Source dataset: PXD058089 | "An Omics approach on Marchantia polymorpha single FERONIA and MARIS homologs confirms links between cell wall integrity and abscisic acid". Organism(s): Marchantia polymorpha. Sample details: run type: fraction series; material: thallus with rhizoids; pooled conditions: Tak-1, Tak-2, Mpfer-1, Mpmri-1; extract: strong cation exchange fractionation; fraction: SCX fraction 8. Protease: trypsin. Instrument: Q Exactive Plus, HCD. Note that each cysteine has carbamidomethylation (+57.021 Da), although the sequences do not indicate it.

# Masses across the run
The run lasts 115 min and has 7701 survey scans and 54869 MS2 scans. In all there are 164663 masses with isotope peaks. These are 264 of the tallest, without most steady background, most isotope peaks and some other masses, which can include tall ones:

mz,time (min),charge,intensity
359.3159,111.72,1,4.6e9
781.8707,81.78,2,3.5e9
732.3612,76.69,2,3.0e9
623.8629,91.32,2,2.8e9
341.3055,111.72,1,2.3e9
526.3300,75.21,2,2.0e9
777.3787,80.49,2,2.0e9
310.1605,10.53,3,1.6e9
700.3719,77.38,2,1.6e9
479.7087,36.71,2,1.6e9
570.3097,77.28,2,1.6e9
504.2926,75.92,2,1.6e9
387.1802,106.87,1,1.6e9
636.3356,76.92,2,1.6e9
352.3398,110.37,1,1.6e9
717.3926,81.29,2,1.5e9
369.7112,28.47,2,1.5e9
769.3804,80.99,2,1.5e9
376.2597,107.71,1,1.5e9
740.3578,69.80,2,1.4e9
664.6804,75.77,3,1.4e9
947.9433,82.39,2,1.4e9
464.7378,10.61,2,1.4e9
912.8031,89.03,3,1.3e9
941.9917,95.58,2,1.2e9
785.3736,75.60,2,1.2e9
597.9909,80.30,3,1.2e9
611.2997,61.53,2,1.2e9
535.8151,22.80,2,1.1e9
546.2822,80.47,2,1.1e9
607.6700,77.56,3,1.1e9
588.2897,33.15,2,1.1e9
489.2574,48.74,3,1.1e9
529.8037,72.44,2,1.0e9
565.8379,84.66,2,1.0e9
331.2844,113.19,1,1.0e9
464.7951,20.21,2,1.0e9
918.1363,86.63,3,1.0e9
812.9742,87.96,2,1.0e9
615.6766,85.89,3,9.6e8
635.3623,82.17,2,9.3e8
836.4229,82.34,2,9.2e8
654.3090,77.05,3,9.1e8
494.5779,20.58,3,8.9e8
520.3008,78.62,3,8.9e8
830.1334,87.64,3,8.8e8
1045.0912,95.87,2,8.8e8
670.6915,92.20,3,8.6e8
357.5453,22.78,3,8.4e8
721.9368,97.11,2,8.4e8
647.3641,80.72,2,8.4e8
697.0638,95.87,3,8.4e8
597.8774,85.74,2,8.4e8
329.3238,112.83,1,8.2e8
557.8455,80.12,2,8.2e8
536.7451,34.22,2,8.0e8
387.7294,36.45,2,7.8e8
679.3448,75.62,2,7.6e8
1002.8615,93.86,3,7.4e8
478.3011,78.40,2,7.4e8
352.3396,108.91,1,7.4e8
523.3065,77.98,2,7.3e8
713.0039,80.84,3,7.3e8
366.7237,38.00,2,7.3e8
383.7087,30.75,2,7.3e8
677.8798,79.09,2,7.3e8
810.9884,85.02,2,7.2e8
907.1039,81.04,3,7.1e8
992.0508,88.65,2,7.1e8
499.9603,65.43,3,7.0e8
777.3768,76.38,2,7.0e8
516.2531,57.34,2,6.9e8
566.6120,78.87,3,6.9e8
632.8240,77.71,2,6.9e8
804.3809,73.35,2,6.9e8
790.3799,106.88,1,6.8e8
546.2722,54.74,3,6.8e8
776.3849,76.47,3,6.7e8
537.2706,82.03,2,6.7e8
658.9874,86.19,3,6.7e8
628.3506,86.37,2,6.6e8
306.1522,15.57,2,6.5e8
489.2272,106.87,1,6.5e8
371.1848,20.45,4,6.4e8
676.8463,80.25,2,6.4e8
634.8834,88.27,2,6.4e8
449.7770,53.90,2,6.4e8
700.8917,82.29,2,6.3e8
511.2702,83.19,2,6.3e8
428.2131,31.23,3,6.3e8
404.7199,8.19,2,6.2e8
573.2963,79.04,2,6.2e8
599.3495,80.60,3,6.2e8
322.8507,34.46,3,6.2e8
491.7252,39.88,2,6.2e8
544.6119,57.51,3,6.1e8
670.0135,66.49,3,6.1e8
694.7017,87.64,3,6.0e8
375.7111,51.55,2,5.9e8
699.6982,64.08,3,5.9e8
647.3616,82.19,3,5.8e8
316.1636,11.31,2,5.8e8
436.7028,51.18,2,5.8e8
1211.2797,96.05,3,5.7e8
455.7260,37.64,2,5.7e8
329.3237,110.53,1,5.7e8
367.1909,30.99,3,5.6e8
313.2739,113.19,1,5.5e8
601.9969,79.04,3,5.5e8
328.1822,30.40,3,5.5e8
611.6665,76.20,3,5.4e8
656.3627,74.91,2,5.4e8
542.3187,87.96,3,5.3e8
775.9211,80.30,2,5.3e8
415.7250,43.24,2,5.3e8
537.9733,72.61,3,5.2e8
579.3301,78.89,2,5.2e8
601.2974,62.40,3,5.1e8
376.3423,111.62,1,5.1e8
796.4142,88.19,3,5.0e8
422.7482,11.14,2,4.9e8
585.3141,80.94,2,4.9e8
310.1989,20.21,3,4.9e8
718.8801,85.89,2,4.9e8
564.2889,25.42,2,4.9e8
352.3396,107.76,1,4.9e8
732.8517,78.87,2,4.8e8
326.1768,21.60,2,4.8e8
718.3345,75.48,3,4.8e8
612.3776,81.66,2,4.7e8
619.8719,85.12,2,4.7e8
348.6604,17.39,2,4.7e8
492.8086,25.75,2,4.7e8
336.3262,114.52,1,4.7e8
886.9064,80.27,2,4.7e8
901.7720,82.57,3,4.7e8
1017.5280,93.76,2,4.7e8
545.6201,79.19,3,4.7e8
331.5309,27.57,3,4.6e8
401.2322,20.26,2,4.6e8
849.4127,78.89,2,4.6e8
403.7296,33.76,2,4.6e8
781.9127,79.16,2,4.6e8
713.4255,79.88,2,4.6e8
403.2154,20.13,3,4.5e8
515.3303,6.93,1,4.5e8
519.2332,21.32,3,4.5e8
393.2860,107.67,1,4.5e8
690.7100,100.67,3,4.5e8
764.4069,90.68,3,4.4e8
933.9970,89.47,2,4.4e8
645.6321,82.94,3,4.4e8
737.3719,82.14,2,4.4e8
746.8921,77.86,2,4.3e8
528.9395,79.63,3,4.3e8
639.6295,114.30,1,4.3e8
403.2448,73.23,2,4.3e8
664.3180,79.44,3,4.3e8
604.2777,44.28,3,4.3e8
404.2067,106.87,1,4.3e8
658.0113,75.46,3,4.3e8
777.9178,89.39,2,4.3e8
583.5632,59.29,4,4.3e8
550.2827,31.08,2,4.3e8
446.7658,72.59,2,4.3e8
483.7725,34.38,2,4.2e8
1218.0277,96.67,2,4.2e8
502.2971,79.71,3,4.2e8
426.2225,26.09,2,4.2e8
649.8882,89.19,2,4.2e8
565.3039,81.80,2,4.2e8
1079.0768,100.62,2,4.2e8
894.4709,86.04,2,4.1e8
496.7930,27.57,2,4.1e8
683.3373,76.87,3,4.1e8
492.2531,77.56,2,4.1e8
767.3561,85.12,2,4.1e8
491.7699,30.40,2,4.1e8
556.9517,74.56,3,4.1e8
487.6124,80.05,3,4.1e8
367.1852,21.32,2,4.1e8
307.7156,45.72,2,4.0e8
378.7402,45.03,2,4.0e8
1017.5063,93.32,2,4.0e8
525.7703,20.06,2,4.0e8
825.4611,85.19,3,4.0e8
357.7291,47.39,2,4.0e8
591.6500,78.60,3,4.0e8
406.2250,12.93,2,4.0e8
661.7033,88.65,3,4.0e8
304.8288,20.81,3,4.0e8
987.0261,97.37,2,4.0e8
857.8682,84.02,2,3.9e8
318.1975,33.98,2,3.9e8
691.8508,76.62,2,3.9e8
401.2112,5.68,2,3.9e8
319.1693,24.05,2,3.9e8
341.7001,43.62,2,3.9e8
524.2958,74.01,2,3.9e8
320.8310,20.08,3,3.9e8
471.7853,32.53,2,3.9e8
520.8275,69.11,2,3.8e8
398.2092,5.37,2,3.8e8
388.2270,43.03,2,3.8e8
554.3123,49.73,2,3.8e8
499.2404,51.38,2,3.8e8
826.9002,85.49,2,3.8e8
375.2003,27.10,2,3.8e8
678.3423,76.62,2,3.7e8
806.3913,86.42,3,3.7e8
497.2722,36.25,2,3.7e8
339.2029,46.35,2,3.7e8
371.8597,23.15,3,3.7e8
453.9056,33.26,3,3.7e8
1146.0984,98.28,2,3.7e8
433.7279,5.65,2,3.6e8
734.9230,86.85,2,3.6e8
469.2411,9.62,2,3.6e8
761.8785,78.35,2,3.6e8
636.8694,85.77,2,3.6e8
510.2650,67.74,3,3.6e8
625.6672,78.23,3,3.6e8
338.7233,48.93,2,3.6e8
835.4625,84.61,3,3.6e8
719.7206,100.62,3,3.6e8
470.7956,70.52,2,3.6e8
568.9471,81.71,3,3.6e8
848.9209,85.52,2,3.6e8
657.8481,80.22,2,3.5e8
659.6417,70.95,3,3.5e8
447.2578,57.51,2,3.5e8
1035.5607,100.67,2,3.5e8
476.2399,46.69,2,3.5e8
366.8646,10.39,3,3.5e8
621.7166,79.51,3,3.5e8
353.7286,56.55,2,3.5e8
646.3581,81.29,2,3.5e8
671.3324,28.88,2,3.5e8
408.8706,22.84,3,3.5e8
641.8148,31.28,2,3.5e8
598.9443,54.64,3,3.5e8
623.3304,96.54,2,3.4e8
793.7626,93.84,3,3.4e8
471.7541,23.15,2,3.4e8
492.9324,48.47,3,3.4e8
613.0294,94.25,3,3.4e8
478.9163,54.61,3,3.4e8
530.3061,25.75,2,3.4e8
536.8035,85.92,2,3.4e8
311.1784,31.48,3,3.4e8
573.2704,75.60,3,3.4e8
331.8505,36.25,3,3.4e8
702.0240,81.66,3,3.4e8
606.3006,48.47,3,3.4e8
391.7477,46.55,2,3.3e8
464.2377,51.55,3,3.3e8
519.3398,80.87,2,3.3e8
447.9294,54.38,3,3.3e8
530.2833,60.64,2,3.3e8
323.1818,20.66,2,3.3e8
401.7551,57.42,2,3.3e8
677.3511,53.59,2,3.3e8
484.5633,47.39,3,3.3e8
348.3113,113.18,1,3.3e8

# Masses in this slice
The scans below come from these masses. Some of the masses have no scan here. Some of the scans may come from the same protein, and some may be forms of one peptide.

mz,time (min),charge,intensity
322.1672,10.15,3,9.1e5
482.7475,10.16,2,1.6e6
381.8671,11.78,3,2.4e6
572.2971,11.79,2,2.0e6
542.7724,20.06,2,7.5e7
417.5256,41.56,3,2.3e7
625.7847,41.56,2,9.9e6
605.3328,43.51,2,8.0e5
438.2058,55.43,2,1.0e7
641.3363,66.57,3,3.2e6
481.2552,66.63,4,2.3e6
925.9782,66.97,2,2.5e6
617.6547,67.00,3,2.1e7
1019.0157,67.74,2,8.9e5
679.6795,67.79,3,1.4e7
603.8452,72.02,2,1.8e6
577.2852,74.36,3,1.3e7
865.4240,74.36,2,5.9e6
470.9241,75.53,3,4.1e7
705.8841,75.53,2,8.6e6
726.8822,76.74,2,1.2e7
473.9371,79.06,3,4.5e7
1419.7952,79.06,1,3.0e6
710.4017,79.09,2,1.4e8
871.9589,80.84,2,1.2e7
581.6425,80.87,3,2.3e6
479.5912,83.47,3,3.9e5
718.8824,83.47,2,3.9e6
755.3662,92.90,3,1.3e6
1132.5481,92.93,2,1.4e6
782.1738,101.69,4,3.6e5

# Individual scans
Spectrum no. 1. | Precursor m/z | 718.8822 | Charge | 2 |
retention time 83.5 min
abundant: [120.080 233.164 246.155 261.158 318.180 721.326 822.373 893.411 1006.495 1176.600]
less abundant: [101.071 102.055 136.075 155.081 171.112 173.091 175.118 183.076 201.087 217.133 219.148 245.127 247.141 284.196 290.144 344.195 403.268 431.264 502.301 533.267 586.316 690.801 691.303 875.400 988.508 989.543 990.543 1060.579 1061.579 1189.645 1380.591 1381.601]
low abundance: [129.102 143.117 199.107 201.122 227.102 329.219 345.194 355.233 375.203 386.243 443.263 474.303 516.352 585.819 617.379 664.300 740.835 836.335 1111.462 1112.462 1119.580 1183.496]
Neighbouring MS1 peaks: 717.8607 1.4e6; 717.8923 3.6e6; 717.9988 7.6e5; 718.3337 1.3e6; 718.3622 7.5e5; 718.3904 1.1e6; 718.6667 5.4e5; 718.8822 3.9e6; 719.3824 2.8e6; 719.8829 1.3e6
Candidates: {"FIGLLATGMTADAR": "99%"}
Peak assignments: 893.411 -> y9, 1006.495 -> y10, 233.164 -> a2, 318.180 -> b3, 120.080 -> imm(F), 1176.600 -> y12, 822.373 -> y8, 246.155 -> y2, 721.326 -> y7, 261.158 -> b2, 403.268 -> a4, 431.264 -> b4, 284.196 -> int. IGL, 175.118 -> y1, 173.091 -> int. AT, 171.112 -> int. IG, 155.081 -> int. AT-H2O, 533.267 -> y5, 875.400 -> y9-H2O, 143.117 -> int. IG-CO, 1119.580 -> y11, 664.300 -> y6, 355.233 -> int. GLLA

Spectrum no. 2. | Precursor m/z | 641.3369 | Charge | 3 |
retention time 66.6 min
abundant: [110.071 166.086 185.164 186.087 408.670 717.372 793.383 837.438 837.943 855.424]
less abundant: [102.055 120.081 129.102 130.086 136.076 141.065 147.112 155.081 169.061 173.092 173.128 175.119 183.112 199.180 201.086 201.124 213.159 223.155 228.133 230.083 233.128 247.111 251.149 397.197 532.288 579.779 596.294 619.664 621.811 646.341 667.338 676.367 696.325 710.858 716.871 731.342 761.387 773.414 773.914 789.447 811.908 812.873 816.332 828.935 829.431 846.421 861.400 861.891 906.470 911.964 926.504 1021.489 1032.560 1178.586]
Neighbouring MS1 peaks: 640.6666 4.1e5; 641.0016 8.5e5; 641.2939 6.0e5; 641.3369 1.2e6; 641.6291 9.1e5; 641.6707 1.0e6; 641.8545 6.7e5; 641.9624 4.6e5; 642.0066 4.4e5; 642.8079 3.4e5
Candidates: {"VLSTTEIDHHLTAISER": "99%"}
Peak assignments: 855.424 -> y15(2+), 185.164 -> a2, 110.071 -> imm(H), 175.119 -> y1, 213.159 -> b2, 761.387 -> y13(2+), 811.908 -> y14(2+), 926.504 -> y8, 911.964 -> y16(2+), 532.288 -> y9(2+), 846.421 -> y15-H2O(2+), 789.447 -> y7, 676.367 -> y6, 646.341 -> y11(2+), 710.858 -> y12(2+), 102.055 -> imm(E), 1178.586 -> y10
Likely interfering peptide: EAPYATMHDLPTYQER [z=3] - 201.086 -> b2, 696.325 -> y5, 793.383 -> y6, 906.470 -> y7, 1021.489 -> y8

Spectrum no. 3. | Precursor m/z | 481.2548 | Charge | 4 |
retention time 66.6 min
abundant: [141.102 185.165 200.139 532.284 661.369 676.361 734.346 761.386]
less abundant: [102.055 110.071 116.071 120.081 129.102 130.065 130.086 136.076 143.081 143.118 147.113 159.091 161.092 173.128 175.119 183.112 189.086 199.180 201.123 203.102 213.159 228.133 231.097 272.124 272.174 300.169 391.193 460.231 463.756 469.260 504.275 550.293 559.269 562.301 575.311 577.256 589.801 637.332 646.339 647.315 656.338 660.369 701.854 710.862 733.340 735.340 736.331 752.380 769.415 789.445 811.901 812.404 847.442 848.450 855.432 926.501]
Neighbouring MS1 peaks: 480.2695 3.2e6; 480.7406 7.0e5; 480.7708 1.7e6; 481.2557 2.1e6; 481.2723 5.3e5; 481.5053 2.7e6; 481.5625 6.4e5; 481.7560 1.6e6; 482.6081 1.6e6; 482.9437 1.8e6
Same neutral mass as scan 2, at another charge and at about the same time. Shared peaks include scan 2's y7, y8, y9(2+), y11(2+), y12(2+), y13(2+), y14(2+) and y15(2+).
Candidates: {"VLSTTEIDHHLTAISER": "99%"}
Peak assignments: 185.165 -> a2, 761.386 -> y13(2+), 676.361 -> y6, 532.284 -> y9(2+), 110.071 -> imm(H), 175.119 -> y1, 789.445 -> y7, 391.193 -> y3, 710.862 -> y12(2+), 646.339 -> y11(2+), 575.311 -> y5, 161.092 -> int. ST-CO, 926.501 -> y8, 213.159 -> b2, 189.086 -> int. ST, 173.128 -> int. LS-CO, 589.801 -> y10(2+), 701.854 -> y12-H2O(2+), 855.432 -> y15(2+), 201.123 -> int. LS, 504.275 -> y4, 463.756 -> y8(2+), 752.380 -> y13-H2O(2+), 203.102 -> int. TT, 812.404 -> y14(2+) isotope, 183.112 -> int. LS-H2O, 637.332 -> y11-H2O(2+), 811.901 -> y14(2+), 231.097 -> int. TE, 102.055 -> imm(E)

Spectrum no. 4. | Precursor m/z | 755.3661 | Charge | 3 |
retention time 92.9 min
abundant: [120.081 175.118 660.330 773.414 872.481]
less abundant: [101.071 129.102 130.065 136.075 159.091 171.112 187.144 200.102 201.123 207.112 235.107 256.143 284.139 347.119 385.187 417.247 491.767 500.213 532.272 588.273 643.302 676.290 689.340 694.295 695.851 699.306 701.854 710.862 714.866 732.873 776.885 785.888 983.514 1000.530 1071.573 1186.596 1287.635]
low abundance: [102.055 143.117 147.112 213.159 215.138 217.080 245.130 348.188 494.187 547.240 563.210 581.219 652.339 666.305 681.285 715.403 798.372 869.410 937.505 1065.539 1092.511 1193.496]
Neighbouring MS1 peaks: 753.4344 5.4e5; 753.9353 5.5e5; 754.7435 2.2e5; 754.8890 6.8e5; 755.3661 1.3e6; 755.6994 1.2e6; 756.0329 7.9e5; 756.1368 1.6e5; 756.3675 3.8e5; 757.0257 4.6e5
Candidates: {"FSSGDSLPWTDAQVIQDLER": "99%"}
Peak assignments: 773.414 -> y6, 872.481 -> y7, 660.330 -> y5, 120.081 -> imm(F), 175.118 -> y1, 500.213 -> int. PWTD, 532.272 -> y4, 284.139 -> int. PW, 699.306 -> int. PWTDAQ, 694.295 -> b7, 1000.530 -> y8, 1186.596 -> y10, 785.888 -> y13(2+), 159.091 -> imm(W), 417.247 -> y3, 1287.635 -> y11, 676.290 -> b7-H2O, 776.885 -> y13-H2O(2+), 207.112 -> a2, 1071.573 -> y9, 643.302 -> y5-NH3, 256.143 -> int. PW-CO, 235.107 -> b2, 983.514 -> y8-NH3, 101.071 -> imm(Q), 491.767 -> y8-H2O(2+), 200.102 -> int. AQ, 347.119 -> int. SSGD, 385.187 -> int. PWT, 201.123 -> int. SL, 213.159 -> int. VI, 563.210 -> b6-H2O, 666.305 -> a7, 1193.496 -> b11, 102.055 -> imm(E), 217.080 -> int. TD, 581.219 -> b6, 494.187 -> b5

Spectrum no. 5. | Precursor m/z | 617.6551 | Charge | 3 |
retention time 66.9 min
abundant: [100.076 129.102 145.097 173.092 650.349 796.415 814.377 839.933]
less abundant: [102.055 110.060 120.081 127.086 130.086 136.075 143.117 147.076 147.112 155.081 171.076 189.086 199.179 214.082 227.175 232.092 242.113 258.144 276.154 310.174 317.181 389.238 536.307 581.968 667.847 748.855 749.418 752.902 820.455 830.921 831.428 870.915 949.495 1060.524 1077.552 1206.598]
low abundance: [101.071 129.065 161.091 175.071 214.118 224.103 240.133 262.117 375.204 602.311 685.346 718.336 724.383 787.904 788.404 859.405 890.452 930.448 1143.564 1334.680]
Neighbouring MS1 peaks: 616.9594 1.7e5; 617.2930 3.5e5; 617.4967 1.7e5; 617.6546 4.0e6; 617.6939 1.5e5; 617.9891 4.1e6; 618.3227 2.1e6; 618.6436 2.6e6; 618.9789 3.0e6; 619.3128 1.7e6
Candidates: {"ATSSGLKEQEAVNFLEK": "99%"}
Peak assignments: 145.097 -> a2, 129.102 -> y1-H2O, 839.933 -> y15(2+), 173.092 -> b2, 650.349 -> y5, 796.415 -> y14(2+), 147.112 -> y1, 820.455 -> y7, 155.081 -> b2-H2O, 1206.598 -> y10, 749.418 -> y6, 276.154 -> y2, 667.847 -> y11(2+), 949.495 -> y8, 752.902 -> y13(2+), 258.144 -> y2-H2O, 242.113 -> b3-H2O, 389.238 -> y3, 120.081 -> imm(F), 1077.552 -> y9, 102.055 -> imm(E), 130.086 -> y1-NH3, 831.428 -> y15-NH3(2+), 536.307 -> y4, 232.092 -> int. SSG, 171.076 -> int. TS-H2O, 1060.524 -> y9-NH3, 189.086 -> int. TS, 214.082 -> int. SSG-H2O, 830.921 -> y15-H2O(2+), 147.076 -> int. SS-CO, 724.383 -> y12(2+), 1334.680 -> y11, 175.071 -> int. SS, 161.091 -> int. TS-CO, 788.404 -> b15(2+), 890.452 -> y16(2+), 375.204 -> int. NFL, 787.904 -> y14-NH3(2+), 214.118 -> int. VN, 101.071 -> imm(Q), 262.117 -> int. NF

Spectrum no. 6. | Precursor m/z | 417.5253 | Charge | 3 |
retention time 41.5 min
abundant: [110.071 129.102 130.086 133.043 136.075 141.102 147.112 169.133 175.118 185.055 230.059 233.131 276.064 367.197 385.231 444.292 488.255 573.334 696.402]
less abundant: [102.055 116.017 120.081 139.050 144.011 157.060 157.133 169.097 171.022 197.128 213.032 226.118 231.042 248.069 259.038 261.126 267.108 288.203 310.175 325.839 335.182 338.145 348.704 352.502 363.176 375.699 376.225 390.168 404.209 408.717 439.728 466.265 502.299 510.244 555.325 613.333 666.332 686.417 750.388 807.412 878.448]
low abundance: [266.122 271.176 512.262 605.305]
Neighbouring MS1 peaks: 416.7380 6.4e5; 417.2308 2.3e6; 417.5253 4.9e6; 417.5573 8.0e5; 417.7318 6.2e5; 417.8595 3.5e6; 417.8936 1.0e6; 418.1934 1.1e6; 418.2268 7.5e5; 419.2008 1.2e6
Candidates: {"CDPAGHFVGYK": "99%"}
Peak assignments: 488.255 -> y9(2+), 147.112 -> y1, 129.102 -> y1-H2O, 136.075 -> imm(Y), 133.043 -> a1, 130.086 -> y1-NH3, 276.064 -> b2, 110.071 -> imm(H), 367.197 -> y3, 807.412 -> y7, 439.728 -> y8(2+), 120.081 -> imm(F), 878.448 -> y8, 325.839 -> y9(3+), 466.265 -> y4, 613.333 -> y5, 404.209 -> y7(2+), 375.699 -> y6(2+), 248.069 -> a2, 510.244 -> int. PAGHF, 363.176 -> int. PAGH, 310.175 -> y2, 226.118 -> int. PAG, 750.388 -> y6, 266.122 -> int. AGH

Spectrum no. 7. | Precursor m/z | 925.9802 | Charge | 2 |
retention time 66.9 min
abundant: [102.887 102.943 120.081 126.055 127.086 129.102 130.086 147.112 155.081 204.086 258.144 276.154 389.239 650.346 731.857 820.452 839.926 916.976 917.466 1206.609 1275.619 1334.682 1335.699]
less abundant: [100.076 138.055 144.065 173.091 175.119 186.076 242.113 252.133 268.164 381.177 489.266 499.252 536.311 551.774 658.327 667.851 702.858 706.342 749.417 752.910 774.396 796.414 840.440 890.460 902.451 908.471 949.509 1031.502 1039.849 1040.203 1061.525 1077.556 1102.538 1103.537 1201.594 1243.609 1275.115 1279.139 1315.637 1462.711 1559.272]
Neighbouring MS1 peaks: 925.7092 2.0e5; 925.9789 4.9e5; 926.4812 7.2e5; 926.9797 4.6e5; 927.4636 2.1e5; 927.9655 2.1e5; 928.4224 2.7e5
Same neutral mass as scan 5, in a different charge state and at about the same time. Shared peaks include that scan's y9, y10, y11, y11(2+), y13(2+), y14(2+), y15(2+) and y16(2+).
Candidates: {"ATSSGLKEQEAVNFLEK": "99%"}
Peak assignments: 129.102 -> y1-H2O, 276.154 -> y2, 1206.609 -> y10, 917.466 -> precursor-NH3(2+), 155.081 -> b2-H2O, 839.926 -> y15(2+), 650.346 -> y5, 147.112 -> y1, 258.144 -> y2-H2O, 916.976 -> precursor-H2O(2+), 389.239 -> y3, 120.081 -> imm(F), 1334.682 -> y11, 820.452 -> y7, 731.857 -> b14(2+), 130.086 -> y1-NH3, 1201.594 -> b12, 949.509 -> y8, 1315.637 -> b13, 1077.556 -> y9, 536.311 -> y4, 902.451 -> b9, 1031.502 -> b10, 774.396 -> b8, 667.851 -> y11(2+), 658.327 -> b13(2+), 1103.537 -> b11 isotope, 796.414 -> y14(2+), 242.113 -> b3-H2O, 1102.538 -> b11, 551.774 -> b11(2+), 752.910 -> y13(2+), 499.252 -> b6-H2O, 749.417 -> y6, 173.091 -> b2, 1462.711 -> b14, 890.460 -> y16(2+)

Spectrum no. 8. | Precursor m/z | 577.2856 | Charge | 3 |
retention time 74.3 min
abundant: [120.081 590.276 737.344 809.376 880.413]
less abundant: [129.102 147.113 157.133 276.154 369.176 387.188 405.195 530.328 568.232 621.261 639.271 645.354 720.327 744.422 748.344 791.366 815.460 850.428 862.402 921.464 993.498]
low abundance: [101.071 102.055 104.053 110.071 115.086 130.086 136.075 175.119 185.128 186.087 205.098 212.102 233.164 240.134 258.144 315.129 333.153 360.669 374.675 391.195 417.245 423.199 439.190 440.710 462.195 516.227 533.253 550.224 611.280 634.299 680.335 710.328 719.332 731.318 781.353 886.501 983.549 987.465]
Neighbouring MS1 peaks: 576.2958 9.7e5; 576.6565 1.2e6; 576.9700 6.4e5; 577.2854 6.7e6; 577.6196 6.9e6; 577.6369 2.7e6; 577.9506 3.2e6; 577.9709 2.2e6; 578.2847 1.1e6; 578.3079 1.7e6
Candidates: {"ETAHEAVAAIFGQEEK": "99%"}
Peak assignments: 737.344 -> y6, 590.276 -> y5, 120.081 -> imm(F), 880.413 -> b9, 809.376 -> b8, 639.271 -> b6, 369.176 -> y6(2+), 850.428 -> y7, 129.102 -> y1-H2O, 405.195 -> y3, 720.327 -> b7-H2O, 621.261 -> b6-H2O, 157.133 -> int. AI-CO, 791.366 -> b8-H2O, 862.402 -> b9-H2O, 993.498 -> b10, 276.154 -> y2, 387.188 -> y3-H2O, 568.232 -> b5, 147.113 -> y1, 921.464 -> y8, 258.144 -> y2-H2O, 333.153 -> int. FGQ, 186.087 -> int. GQ, 550.224 -> b5-H2O, 440.710 -> b9(2+), 101.071 -> imm(Q), 439.190 -> b4, 533.253 -> y4, 130.086 -> y1-NH3, 110.071 -> imm(H), 185.128 -> int. AI, 102.055 -> a1, 315.129 -> int. GQE, 516.227 -> y4-NH3, 462.195 -> int. FGQE, 719.332 -> y6-H2O, 205.098 -> int. FG, 360.669 -> b7-H2O(2+), 611.280 -> a6
Likely interfering peptide: KYPNMNPAAVDLIER [z=3] - 175.119 -> y1, 417.245 -> y3, 530.328 -> y4, 634.299 -> b5, 645.354 -> y5, 744.422 -> y6, 748.344 -> b6, 815.460 -> y7, 886.501 -> y8, 983.549 -> y9, 987.465 -> b9

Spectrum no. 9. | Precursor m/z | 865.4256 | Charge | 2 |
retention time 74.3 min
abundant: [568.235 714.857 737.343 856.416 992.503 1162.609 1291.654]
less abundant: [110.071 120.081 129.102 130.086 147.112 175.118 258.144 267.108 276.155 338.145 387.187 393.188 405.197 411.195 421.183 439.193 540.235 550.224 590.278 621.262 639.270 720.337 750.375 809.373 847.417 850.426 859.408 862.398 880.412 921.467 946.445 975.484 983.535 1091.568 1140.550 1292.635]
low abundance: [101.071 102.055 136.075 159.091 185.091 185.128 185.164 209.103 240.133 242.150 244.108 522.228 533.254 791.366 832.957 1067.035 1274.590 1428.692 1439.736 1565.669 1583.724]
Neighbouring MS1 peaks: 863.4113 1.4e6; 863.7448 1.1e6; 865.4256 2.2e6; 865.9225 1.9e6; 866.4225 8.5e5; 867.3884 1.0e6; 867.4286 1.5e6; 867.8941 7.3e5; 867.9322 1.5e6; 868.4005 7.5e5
Same neutral mass as scan 8, in a different charge state and at about the same time. Recurring here: scan 8's y1, y2, y3, y4, y5, y6, y7 and y8.
Candidates: {"ETAHEAVAAIFGQEEK": "99%"}
Peak assignments: 856.416 -> precursor-H2O(2+), 992.503 -> y9, 1162.609 -> y11, 714.857 -> y13(2+), 737.343 -> y6, 1291.654 -> y12, 568.235 -> b5, 639.270 -> b6, 590.278 -> y5, 439.193 -> b4, 1091.568 -> y10, 110.071 -> imm(H), 921.467 -> y8, 129.102 -> y1-H2O, 880.412 -> b9, 809.373 -> b8, 850.426 -> y7, 147.112 -> y1, 750.375 -> y14(2+), 550.224 -> b5-H2O, 421.183 -> b4-H2O, 130.086 -> y1-NH3, 411.195 -> a4, 120.081 -> imm(F), 258.144 -> y2-H2O, 621.262 -> b6-H2O, 276.155 -> y2, 405.197 -> y3, 267.108 -> int. HE, 338.145 -> int. AHE, 862.398 -> b9-H2O, 975.484 -> b10-H2O, 540.235 -> a5, 387.187 -> y3-H2O, 791.366 -> b8-H2O, 185.128 -> int. AI, 209.103 -> int. AH, 1428.692 -> y13, 102.055 -> a1, 242.150 -> int. AVA, 533.254 -> y4, 1583.724 -> b15, 101.071 -> imm(Q)

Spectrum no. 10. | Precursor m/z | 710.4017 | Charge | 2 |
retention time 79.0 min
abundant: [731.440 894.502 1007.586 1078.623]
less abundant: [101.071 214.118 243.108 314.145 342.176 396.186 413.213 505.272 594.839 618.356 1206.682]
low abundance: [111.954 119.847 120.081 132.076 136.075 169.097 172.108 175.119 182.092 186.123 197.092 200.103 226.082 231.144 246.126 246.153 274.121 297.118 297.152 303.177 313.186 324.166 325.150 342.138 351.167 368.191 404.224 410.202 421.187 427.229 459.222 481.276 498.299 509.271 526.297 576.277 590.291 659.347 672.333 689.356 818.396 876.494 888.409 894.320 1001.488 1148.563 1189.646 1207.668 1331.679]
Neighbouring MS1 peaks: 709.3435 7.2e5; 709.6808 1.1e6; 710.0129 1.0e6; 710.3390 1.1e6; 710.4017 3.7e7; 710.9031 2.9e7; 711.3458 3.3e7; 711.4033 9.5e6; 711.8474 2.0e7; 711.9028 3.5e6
Candidates: {"VNQAIYLLTTGAR": "99%"}
Peak assignments: 894.502 -> y8, 1007.586 -> y9, 1078.623 -> y10, 731.440 -> y7, 618.356 -> y6, 413.213 -> b4, 342.176 -> b3, 505.272 -> y5, 214.118 -> b2, 1206.682 -> y11, 101.071 -> imm(Q), 243.108 -> int. NQ, 314.145 -> int. NQA, 396.186 -> b4-NH3, 594.839 -> y11-H2O(2+), 404.224 -> y4, 200.103 -> int. QA, 427.229 -> int. NQAI, 325.150 -> b3-NH3, 197.092 -> b2-NH3, 303.177 -> y3, 526.297 -> b5, 136.075 -> imm(Y), 175.119 -> y1, 313.186 -> int. QAI, 498.299 -> a5, 1189.646 -> y11-NH3, 172.108 -> int. QA-CO, 186.123 -> a2, 509.271 -> b5-NH3, 324.166 -> b3-H2O, 672.333 -> b6-NH3, 689.356 -> b6, 246.153 -> y2, 876.494 -> y8-H2O

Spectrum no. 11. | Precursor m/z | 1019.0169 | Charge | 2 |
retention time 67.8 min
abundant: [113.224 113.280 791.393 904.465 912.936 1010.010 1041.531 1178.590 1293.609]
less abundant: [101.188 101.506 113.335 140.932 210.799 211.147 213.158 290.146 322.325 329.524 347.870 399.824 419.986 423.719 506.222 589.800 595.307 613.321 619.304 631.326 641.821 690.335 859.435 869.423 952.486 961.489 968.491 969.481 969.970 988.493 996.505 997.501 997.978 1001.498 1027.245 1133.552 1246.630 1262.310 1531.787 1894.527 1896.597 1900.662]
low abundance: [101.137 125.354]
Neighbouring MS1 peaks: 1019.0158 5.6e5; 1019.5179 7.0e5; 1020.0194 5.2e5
Compared with scan 3, the neutral mass is about 115.03 Da heavier. The peaks in common include scan 3's b2. Moved by the same mass: that scan's y1 to 290.146 (y2 here), y3 to 506.222 (y4 here), y4 to 619.304 (y5 here), y5 to 690.335 (y6 here), y6 to 791.393 (y7 here).
Candidates: {"VLSTTEIDHHLTAISERD": "99%"}
Peak assignments: 1010.010 -> precursor-H2O(2+), 1178.590 -> y10, 912.936 -> y16(2+), 1293.609 -> y11, 1041.531 -> y9, 904.465 -> y8, 791.393 -> y7, 506.222 -> y4, 997.501 -> b9 isotope, 996.505 -> b9, 589.800 -> y10(2+), 690.335 -> y6, 1133.552 -> b10, 859.435 -> b8, 952.486 -> b17(2+), 869.423 -> y15(2+), 613.321 -> b6-H2O, 631.326 -> b6, 969.481 -> y17(2+), 1246.630 -> b11, 290.146 -> y2, 1531.787 -> b14, 619.304 -> y5, 213.158 -> b2

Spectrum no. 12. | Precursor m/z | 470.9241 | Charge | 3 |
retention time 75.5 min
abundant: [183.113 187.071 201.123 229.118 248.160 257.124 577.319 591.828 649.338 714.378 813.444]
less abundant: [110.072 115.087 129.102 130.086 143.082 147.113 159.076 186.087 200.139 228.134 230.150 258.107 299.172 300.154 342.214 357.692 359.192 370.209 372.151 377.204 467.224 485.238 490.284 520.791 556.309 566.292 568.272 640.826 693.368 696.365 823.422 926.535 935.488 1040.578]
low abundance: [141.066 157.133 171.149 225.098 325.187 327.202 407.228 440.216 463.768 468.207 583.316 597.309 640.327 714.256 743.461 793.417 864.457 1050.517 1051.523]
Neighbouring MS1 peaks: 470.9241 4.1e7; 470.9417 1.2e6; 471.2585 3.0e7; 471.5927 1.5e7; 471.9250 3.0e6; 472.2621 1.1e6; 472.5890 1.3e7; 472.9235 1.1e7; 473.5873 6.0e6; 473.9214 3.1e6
Candidates: {"LDAANLVHSIETK": "99%"}
Peak assignments: 714.378 -> y6, 248.160 -> y2, 229.118 -> b2, 201.123 -> a2, 813.444 -> y7, 187.071 -> int. DA, 591.828 -> y11(2+), 649.338 -> y12(2+), 577.319 -> y5, 257.124 -> int. AAN, 129.102 -> y1-H2O, 147.113 -> y1, 520.791 -> y9(2+), 159.076 -> int. DA-CO, 556.309 -> y10(2+), 372.151 -> int. DAAN, 186.087 -> int. AN, 1040.578 -> y9, 926.535 -> y8, 258.107 -> int. DAA, 130.086 -> y1-NH3, 467.224 -> b5-H2O, 485.238 -> b5, 299.172 -> int. ANL, 143.082 -> int. AA, 110.072 -> imm(H), 200.139 -> int. NL-CO, 230.150 -> y2-H2O, 377.204 -> y3, 359.192 -> y3-H2O, 370.209 -> int. AANL, 490.284 -> y4, 228.134 -> int. NL, 696.365 -> y6-H2O, 357.692 -> y6(2+), 115.087 -> int. AA-CO, 640.826 -> y12-NH3(2+), 300.154 -> b3, 463.768 -> y8(2+), 225.098 -> int. HS, 583.316 -> y11-NH3(2+), 407.228 -> y7(2+), 468.207 -> b5-NH3, 327.202 -> int. NLV

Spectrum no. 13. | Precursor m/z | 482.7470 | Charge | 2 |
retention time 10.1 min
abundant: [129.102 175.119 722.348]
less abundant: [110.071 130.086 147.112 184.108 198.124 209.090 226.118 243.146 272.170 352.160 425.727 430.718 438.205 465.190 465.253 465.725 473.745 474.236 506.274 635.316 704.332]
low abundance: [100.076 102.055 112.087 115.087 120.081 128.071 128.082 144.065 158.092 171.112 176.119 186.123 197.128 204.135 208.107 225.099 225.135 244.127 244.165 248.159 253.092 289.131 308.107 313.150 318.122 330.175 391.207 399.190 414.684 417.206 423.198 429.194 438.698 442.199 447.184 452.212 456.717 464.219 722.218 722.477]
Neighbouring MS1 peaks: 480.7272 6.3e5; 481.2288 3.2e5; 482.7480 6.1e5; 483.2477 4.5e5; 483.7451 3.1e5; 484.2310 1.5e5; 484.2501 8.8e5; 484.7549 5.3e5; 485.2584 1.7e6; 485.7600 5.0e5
Candidates: {"NKSESIMR": "99%"}
Peak assignments: 722.348 -> y6, 175.119 -> y1, 226.118 -> b2-NH3, 474.236 -> precursor-NH3(2+), 635.316 -> y5, 506.274 -> y4, 243.146 -> b2, 425.727 -> y7(2+), 473.745 -> precursor-H2O(2+), 704.332 -> y6-H2O, 158.092 -> y1-NH3, 330.175 -> b3, 102.055 -> imm(E), 225.135 -> b2-H2O, 313.150 -> b3-NH3, 112.087 -> imm(R-NH3), 289.131 -> y2-NH3

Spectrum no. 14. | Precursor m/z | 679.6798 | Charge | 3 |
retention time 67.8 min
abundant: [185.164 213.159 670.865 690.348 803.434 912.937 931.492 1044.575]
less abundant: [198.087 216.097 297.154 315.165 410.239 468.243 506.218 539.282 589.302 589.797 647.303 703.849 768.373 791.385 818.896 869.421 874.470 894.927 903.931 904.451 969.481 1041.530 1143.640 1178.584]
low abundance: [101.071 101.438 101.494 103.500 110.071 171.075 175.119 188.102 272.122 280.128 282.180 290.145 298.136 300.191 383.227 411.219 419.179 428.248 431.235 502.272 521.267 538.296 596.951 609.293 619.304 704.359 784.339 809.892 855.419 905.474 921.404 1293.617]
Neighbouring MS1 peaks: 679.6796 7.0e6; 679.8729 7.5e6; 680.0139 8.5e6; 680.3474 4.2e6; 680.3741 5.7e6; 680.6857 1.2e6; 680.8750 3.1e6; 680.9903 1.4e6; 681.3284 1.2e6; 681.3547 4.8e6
The same neutral mass as scan 11, in a different charge state and at about the same time. The peaks in common include scan 11's y7, y9, y10, y10(2+), y11, y15(2+), y16(2+) and y17(2+).
Candidates: {"VLSTTEIDHHLTAISERD": "99%"}
Peak assignments: 185.164 -> a2, 912.937 -> y16(2+), 213.159 -> b2, 589.797 -> y10(2+), 903.931 -> y16-H2O(2+), 791.385 -> y7, 818.896 -> y14(2+), 869.421 -> y15(2+), 1041.530 -> y9, 969.481 -> y17(2+), 768.373 -> y13(2+), 506.218 -> y4, 1178.584 -> y10, 647.303 -> y11(2+), 703.849 -> y12(2+), 521.267 -> y9(2+), 110.071 -> imm(H), 419.179 -> int. STTE, 1293.617 -> y11, 300.191 -> b3, 619.304 -> y5, 383.227 -> b4-H2O, 290.145 -> y2, 809.892 -> y14-H2O(2+), 282.180 -> b3-H2O

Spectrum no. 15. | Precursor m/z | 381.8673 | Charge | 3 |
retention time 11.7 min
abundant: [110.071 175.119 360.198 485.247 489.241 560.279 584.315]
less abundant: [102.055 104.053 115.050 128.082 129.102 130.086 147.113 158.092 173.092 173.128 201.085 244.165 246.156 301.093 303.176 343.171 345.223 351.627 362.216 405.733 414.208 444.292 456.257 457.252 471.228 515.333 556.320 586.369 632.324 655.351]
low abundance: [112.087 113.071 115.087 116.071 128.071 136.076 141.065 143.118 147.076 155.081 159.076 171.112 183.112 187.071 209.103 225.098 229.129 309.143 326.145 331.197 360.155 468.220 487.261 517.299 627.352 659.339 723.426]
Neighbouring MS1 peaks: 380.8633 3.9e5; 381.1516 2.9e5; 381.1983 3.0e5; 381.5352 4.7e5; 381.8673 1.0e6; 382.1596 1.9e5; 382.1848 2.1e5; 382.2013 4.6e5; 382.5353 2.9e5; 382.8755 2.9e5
Candidates: {"RADAAVAEGGAR": "99%"}
Peak assignments: 485.247 -> b5, 360.198 -> y4, 584.315 -> b6, 560.279 -> y6, 489.241 -> y5, 175.119 -> y1, 115.050 -> int. GG, 414.208 -> b4, 556.320 -> a6, 457.252 -> a5, 655.351 -> b7, 102.055 -> imm(E), 343.171 -> b3, 173.092 -> int. AE-CO, 158.092 -> y1-NH3, 201.085 -> int. AE, 303.176 -> y3, 246.156 -> y2, 471.228 -> y5-H2O, 112.087 -> imm(R-NH3), 171.112 -> int. AV, 659.339 -> y7, 326.145 -> b3-NH3, 187.071 -> int. AD, 143.118 -> int. AV-CO, 159.076 -> int. AD-CO, 627.352 -> a7, 229.129 -> y2-NH3, 468.220 -> b5-NH3

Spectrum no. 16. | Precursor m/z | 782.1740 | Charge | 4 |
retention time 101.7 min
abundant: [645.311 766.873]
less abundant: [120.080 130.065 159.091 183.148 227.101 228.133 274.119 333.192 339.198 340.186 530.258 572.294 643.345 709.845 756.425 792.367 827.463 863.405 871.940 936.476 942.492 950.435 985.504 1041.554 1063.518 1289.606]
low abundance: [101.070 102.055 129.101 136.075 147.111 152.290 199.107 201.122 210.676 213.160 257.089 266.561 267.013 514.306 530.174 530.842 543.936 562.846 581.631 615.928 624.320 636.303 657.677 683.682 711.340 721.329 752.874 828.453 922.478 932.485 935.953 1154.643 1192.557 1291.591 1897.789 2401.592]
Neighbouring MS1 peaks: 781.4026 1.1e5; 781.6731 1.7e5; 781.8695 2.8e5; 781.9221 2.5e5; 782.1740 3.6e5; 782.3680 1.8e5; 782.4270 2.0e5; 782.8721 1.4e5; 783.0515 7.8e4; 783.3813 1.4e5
Candidates: {"HAM[+15.9949]EIIHLLTDQNPIQVIVDAIINSGPR via the M+2 peak": "90%", "H[+15.9949]AMEIIHLLTDQNPIQVIVDAIINSGPR via the M+2 peak": "10%"}
Peak assignments (top candidate): 766.873 -> b13(2+), 1041.554 -> y10, 871.940 -> b15(2+), 942.492 -> y9, 643.345 -> y6, 985.504 -> b17(2+), 339.198 -> int. PIQ, 756.425 -> y7, 530.258 -> y5, 827.463 -> y8, 709.845 -> b12(2+), 1154.643 -> y11, 932.485 -> b25(3+), 543.936 -> b14(3+), 581.631 -> b15(3+), 102.055 -> imm(E), 711.340 -> b6, 624.320 -> b16(3+), 101.070 -> imm(Q)

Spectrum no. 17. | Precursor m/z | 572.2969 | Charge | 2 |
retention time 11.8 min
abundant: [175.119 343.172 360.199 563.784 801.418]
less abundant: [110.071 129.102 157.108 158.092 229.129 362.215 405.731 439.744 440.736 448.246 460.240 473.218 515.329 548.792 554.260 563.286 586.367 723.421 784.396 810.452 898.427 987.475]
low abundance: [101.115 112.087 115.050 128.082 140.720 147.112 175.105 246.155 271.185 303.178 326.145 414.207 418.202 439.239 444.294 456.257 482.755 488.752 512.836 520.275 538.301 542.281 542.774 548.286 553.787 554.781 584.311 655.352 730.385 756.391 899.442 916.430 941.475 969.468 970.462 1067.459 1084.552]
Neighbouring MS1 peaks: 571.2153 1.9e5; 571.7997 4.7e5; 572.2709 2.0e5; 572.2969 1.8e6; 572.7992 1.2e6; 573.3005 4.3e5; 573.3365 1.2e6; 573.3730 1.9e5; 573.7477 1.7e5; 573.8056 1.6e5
The same neutral mass as scan 15, in a different charge state and at about the same time. Shared peaks include scan 15's b3, b4, b6, b7, y1, y2, y3 and y4.
Candidates: {"RADAAVAEGGAR": "99%"}
Peak assignments: 563.784 -> precursor-NH3(2+), 175.119 -> y1, 343.172 -> b3, 801.418 -> y9, 360.199 -> y4, 784.396 -> b8, 987.475 -> y11, 563.286 -> precursor-H2O(2+), 158.092 -> y1-NH3, 157.108 -> y1-H2O, 898.427 -> b10, 229.129 -> y2-NH3, 916.430 -> y10, 655.352 -> b7, 112.087 -> imm(R-NH3), 970.462 -> y11-NH3, 969.468 -> b11, 326.145 -> b3-NH3, 246.155 -> y2, 584.311 -> b6, 115.050 -> int. GG, 414.207 -> b4, 730.385 -> y8, 303.178 -> y3, 941.475 -> a11

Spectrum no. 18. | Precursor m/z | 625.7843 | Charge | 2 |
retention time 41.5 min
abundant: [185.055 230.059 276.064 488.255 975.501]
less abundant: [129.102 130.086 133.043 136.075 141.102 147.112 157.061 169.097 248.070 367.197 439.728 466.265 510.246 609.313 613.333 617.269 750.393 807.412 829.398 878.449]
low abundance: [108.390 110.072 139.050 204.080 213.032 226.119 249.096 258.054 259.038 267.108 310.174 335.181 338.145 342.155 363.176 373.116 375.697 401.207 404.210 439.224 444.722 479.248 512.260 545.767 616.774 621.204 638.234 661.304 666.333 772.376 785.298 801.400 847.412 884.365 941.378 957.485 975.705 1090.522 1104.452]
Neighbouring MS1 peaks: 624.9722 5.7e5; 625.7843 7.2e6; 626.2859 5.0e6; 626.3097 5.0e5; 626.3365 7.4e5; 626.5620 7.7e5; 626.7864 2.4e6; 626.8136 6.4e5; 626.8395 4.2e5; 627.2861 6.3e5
Same neutral mass as scan 6, in a different charge state and at about the same time. Shared peaks include that scan's y5, y6, y6(2+), y7, y7(2+), y8, y8(2+) and y9(2+).
Candidates: {"CDPAGHFVGYK": "99%"}
Peak assignments: 488.255 -> y9(2+), 975.501 -> y9, 276.064 -> b2, 807.412 -> y7, 147.112 -> y1, 878.449 -> y8, 129.102 -> y1-H2O, 133.043 -> a1, 367.197 -> y3, 609.313 -> int. PAGHFV, 613.333 -> y5, 248.070 -> a2, 510.246 -> int. PAGHF, 130.086 -> y1-NH3, 466.265 -> y4, 169.097 -> int. PA, 141.102 -> int. PA-CO, 617.269 -> precursor-NH3(2+), 136.075 -> imm(Y), 439.728 -> y8(2+), 750.393 -> y6, 310.174 -> y2, 545.767 -> y10(2+), 373.116 -> b3, 110.072 -> imm(H), 404.210 -> y7(2+), 363.176 -> int. PAGH, 342.155 -> int. GHF, 258.054 -> b2-H2O, 616.774 -> precursor-H2O(2+), 638.234 -> b6, 226.119 -> int. PAG, 785.298 -> b7, 1090.522 -> y10, 375.697 -> y6(2+), 884.365 -> b8, 1104.452 -> b10

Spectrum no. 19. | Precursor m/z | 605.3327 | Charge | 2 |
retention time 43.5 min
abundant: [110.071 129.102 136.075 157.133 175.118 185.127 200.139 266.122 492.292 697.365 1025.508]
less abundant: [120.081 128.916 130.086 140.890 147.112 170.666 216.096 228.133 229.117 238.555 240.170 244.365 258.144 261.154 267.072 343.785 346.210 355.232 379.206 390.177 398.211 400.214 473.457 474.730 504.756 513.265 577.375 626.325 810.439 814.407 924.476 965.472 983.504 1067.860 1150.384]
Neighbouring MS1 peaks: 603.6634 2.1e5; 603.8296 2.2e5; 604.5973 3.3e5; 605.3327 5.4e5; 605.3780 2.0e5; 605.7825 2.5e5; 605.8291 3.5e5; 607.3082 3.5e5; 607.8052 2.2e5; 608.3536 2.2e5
Candidates: {"ALTNLALDHNK": "99%"}
Peak assignments: 697.365 -> y6, 129.102 -> y1-H2O, 157.133 -> a2, 185.127 -> b2, 110.071 -> imm(H), 1025.508 -> y9, 147.112 -> y1, 626.325 -> y5, 810.439 -> y7, 398.211 -> y3, 130.086 -> y1-NH3, 924.476 -> y8, 513.265 -> y9(2+), 261.154 -> y2, 400.214 -> b4, 504.756 -> y9-NH3(2+)

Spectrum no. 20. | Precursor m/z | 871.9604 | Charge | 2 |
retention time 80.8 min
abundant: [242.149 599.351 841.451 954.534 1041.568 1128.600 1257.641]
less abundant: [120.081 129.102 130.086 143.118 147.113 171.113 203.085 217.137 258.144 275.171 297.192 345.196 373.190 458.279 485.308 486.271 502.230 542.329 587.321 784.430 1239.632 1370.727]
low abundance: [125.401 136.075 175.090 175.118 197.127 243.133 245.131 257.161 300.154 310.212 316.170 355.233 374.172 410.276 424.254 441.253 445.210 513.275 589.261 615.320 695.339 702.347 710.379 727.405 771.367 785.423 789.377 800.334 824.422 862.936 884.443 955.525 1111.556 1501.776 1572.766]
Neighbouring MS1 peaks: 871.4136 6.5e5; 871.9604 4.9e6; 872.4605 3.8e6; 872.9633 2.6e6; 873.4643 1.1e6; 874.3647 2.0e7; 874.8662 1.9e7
Candidates: {"GIAMLESSLGGQGGPLQK": "99%"}
Peak assignments: 841.451 -> y9, 242.149 -> b3, 1128.600 -> y12, 1257.641 -> y13, 954.534 -> y10, 599.351 -> y6, 1041.568 -> y11, 784.430 -> y8, 1370.727 -> y14, 373.190 -> b4, 485.308 -> y4, 171.113 -> b2, 147.113 -> y1, 542.329 -> y5, 458.279 -> a5, 143.118 -> a2, 275.171 -> y2, 486.271 -> b5, 1239.632 -> y13-H2O, 258.144 -> y2-NH3, 203.085 -> int. AM, 345.196 -> a4, 129.102 -> y1-H2O, 217.137 -> int. ML-CO, 587.321 -> a6, 130.086 -> y1-NH3, 316.170 -> int. IAM, 615.320 -> b6, 727.405 -> y7, 374.172 -> int. MLE, 1501.776 -> y15, 245.131 -> int. ML, 243.133 -> int. LE, 824.422 -> y9-NH3, 445.210 -> int. AMLE, 257.161 -> y2-H2O, 789.377 -> b8, 771.367 -> b8-H2O, 710.379 -> y7-NH3, 175.090 -> int. AM-CO, 702.347 -> b7

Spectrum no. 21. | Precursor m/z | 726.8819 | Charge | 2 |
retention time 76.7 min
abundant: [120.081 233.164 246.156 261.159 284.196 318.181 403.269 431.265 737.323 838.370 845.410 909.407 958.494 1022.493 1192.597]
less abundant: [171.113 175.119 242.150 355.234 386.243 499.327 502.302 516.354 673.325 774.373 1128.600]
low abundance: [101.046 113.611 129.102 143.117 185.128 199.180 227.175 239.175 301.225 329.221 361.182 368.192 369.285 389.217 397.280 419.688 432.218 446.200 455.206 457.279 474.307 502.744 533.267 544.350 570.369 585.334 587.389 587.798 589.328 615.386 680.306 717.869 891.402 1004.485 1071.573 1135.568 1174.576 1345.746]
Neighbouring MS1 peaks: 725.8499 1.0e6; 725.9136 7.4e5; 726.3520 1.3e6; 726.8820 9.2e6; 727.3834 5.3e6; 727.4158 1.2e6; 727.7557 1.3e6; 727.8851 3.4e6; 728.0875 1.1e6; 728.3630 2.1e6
Compared with scan 1, the neutral mass is about 16.00 Da heavier. Recurring here: scan 1's b2, b3, b4, y1, y2 and y5. Shifted by that mass: that scan's y6 to 680.306, y7 to 737.323, y8 to 838.370, y9 to 909.407, y10 to 1022.493.
Candidates: {"FIGLLATGM[+15.9949]TADAR": "99%"}
Peak assignments: 233.164 -> a2, 909.407 -> y9, 318.181 -> b3, 1022.493 -> y10, 838.370 -> y8, 246.156 -> y2, 845.410 -> y9-CH4SO, 261.159 -> b2, 120.081 -> imm(F), 403.269 -> a4, 1192.597 -> y12, 284.196 -> int. IGL, 958.494 -> y10-CH4SO, 431.265 -> b4, 737.323 -> y7, 774.373 -> y8-CH4SO, 1128.600 -> y12-CH4SO, 673.325 -> y7-CH4SO, 171.113 -> int. IG, 175.119 -> y1, 516.354 -> a5, 355.234 -> int. GLLA, 143.117 -> int. IG-CO, 891.402 -> y9-H2O, 544.350 -> b5, 533.267 -> y5, 502.744 -> y10-H2O(2+), 680.306 -> y6, 361.182 -> y3, 1004.485 -> y10-H2O, 587.798 -> y12-H2O(2+), 1071.573 -> y11-CH4SO, 1135.568 -> y11, 455.206 -> y9(2+), 587.389 -> a6, 446.200 -> y9-H2O(2+), 432.218 -> y4, 199.180 -> int. LL-CO, 397.280 -> int. IGLL, 615.386 -> b6, 1174.576 -> y12-H2O, 227.175 -> int. LL, 419.688 -> y8(2+), 185.128 -> int. LA, 717.869 -> precursor-H2O(2+)

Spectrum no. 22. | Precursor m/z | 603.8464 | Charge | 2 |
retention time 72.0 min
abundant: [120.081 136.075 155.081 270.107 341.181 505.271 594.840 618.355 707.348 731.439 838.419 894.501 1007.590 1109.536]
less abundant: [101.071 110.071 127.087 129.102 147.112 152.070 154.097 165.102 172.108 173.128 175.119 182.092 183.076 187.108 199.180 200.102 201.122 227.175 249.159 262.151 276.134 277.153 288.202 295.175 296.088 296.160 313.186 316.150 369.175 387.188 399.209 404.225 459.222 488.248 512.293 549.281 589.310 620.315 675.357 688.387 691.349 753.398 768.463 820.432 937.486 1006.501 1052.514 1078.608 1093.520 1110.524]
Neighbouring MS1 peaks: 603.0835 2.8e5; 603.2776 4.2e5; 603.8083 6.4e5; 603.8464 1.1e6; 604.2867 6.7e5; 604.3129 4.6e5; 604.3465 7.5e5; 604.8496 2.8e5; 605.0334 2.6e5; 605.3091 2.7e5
Compared with scan 10, this peptide measures about 213.11 Da lighter. The peaks in common include that scan's y1, y4, y5, y6, y7, y8 and y9. Shifted by that mass: that scan's b4 to 200.102 (b2 here), b5 to 313.186 (b3 here).
Candidates: {"QAIYLLTTGAR": "99%"}
Peak assignments: 136.075 -> imm(Y), 894.501 -> y8, 618.355 -> y6, 731.439 -> y7, 594.840 -> precursor-H2O(2+), 1007.590 -> y9, 505.271 -> y5, 175.119 -> y1, 200.102 -> b2, 182.092 -> b2-H2O, 199.180 -> int. LL-CO, 313.186 -> b3, 172.108 -> a2, 459.222 -> b4-NH3, 295.175 -> b3-H2O, 101.071 -> a1, 249.159 -> int. IY-CO, 404.225 -> y4, 488.248 -> y5-NH3, 296.160 -> b3-NH3, 227.175 -> int. LL, 277.153 -> int. IY, 183.076 -> b2-NH3

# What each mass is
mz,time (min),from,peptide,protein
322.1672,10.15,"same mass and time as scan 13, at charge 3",NKSESIMR,Mitochondrial fission 1 protein (A0AAF6BE34)
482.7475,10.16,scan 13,NKSESIMR,Mitochondrial fission 1 protein (A0AAF6BE34)
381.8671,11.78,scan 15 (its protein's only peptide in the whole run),RADAAVAEGGAR,Glycosyltransferase (A0A176VGQ3) (rests on one peptide)
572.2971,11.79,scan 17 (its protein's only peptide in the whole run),RADAAVAEGGAR,Glycosyltransferase (A0A176VGQ3) (rests on one peptide)
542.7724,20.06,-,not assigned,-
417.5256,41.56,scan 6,CDPAGHFVGYK,Proteasome subunit alpha type (A0A176VLW7)
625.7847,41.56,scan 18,CDPAGHFVGYK,Proteasome subunit alpha type (A0A176VLW7)
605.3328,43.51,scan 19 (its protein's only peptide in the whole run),ALTNLALDHNK,Ubiquitin-like domain-containing protein (A0A176VS16) (rests on one peptide)
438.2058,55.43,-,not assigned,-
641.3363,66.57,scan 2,VLSTTEIDHHLTAISER,Proteasome subunit alpha type (A0A176VLW7)
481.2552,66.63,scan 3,VLSTTEIDHHLTAISER,Proteasome subunit alpha type (A0A176VLW7)
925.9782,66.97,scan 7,ATSSGLKEQEAVNFLEK,Proteasome subunit alpha type (A0A176VLW7)
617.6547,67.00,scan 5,ATSSGLKEQEAVNFLEK,Proteasome subunit alpha type (A0A176VLW7)
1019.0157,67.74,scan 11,VLSTTEIDHHLTAISERD,Proteasome subunit alpha type (A0A176VLW7)
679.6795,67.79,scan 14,VLSTTEIDHHLTAISERD,Proteasome subunit alpha type (A0A176VLW7)
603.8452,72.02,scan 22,QAIYLLTTGAR,Small ribosomal subunit protein uS7 domain-containing protein (A0A176WQ19)
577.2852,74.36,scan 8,ETAHEAVAAIFGQEEK,VHS domain-containing protein (A0A176WLE0)
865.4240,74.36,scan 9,ETAHEAVAAIFGQEEK,VHS domain-containing protein (A0A176WLE0)
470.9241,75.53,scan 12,LDAANLVHSIETK,VHS domain-containing protein (A0A176WLE0)
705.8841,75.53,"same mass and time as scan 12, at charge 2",LDAANLVHSIETK,VHS domain-containing protein (A0A176WLE0)
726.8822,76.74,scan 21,FIGLLATGM[+15.9949]TADAR,Proteasome subunit alpha type (A0A176VLW7)
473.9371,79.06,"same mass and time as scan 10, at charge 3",VNQAIYLLTTGAR,Small ribosomal subunit protein uS7 domain-containing protein (A0A176WQ19)
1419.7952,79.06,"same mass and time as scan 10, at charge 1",VNQAIYLLTTGAR,Small ribosomal subunit protein uS7 domain-containing protein (A0A176WQ19)
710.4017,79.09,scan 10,VNQAIYLLTTGAR,Small ribosomal subunit protein uS7 domain-containing protein (A0A176WQ19)
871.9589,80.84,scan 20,GIAMLESSLGGQGGPLQK,Mitochondrial fission 1 protein (A0AAF6BE34)
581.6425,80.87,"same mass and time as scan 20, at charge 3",GIAMLESSLGGQGGPLQK,Mitochondrial fission 1 protein (A0AAF6BE34)
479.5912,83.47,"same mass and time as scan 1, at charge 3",FIGLLATGMTADAR,Proteasome subunit alpha type (A0A176VLW7)
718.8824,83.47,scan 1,FIGLLATGMTADAR,Proteasome subunit alpha type (A0A176VLW7)
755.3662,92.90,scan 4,FSSGDSLPWTDAQVIQDLER,Mitochondrial fission 1 protein (A0AAF6BE34)
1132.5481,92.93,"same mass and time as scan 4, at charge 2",FSSGDSLPWTDAQVIQDLER,Mitochondrial fission 1 protein (A0AAF6BE34)
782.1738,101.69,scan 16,HAM[+15.9949]EIIHLLTDQNPIQVIVDAIINSGPR via the M+2 peak (site uncertain),Small ribosomal subunit protein uS7 domain-containing protein (A0A176WQ19)

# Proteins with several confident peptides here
- Scans 1, 2, 3, 5, 6, 7, 11, 14, 18 and 21: 5 peptides of Proteasome subunit alpha type (AXG93_2269s1170, A0A176VLW7). These scans cover residues 75-88, 154-181 and 229-246 of its 246 residues.
- Scans 4, 13 and 20: 3 peptides of Mitochondrial fission 1 protein (Mp_5g02260, A0AAF6BE34). These scans cover residues 12-31, 41-48 and 65-82 of its 160 residues.
- Scans 8, 9 and 12: 2 peptides of VHS domain-containing protein (AXG93_3005s1230, A0A176WLE0). These scans cover residues 120-135 and 302-314 of its 727 residues.
- Scans 10, 16 and 22: 3 peptides of Small ribosomal subunit protein uS7 domain-containing protein (AXG93_1550s1160, A0A176WQ19). These scans cover residues 94-121 and 146-158 of its 203 residues.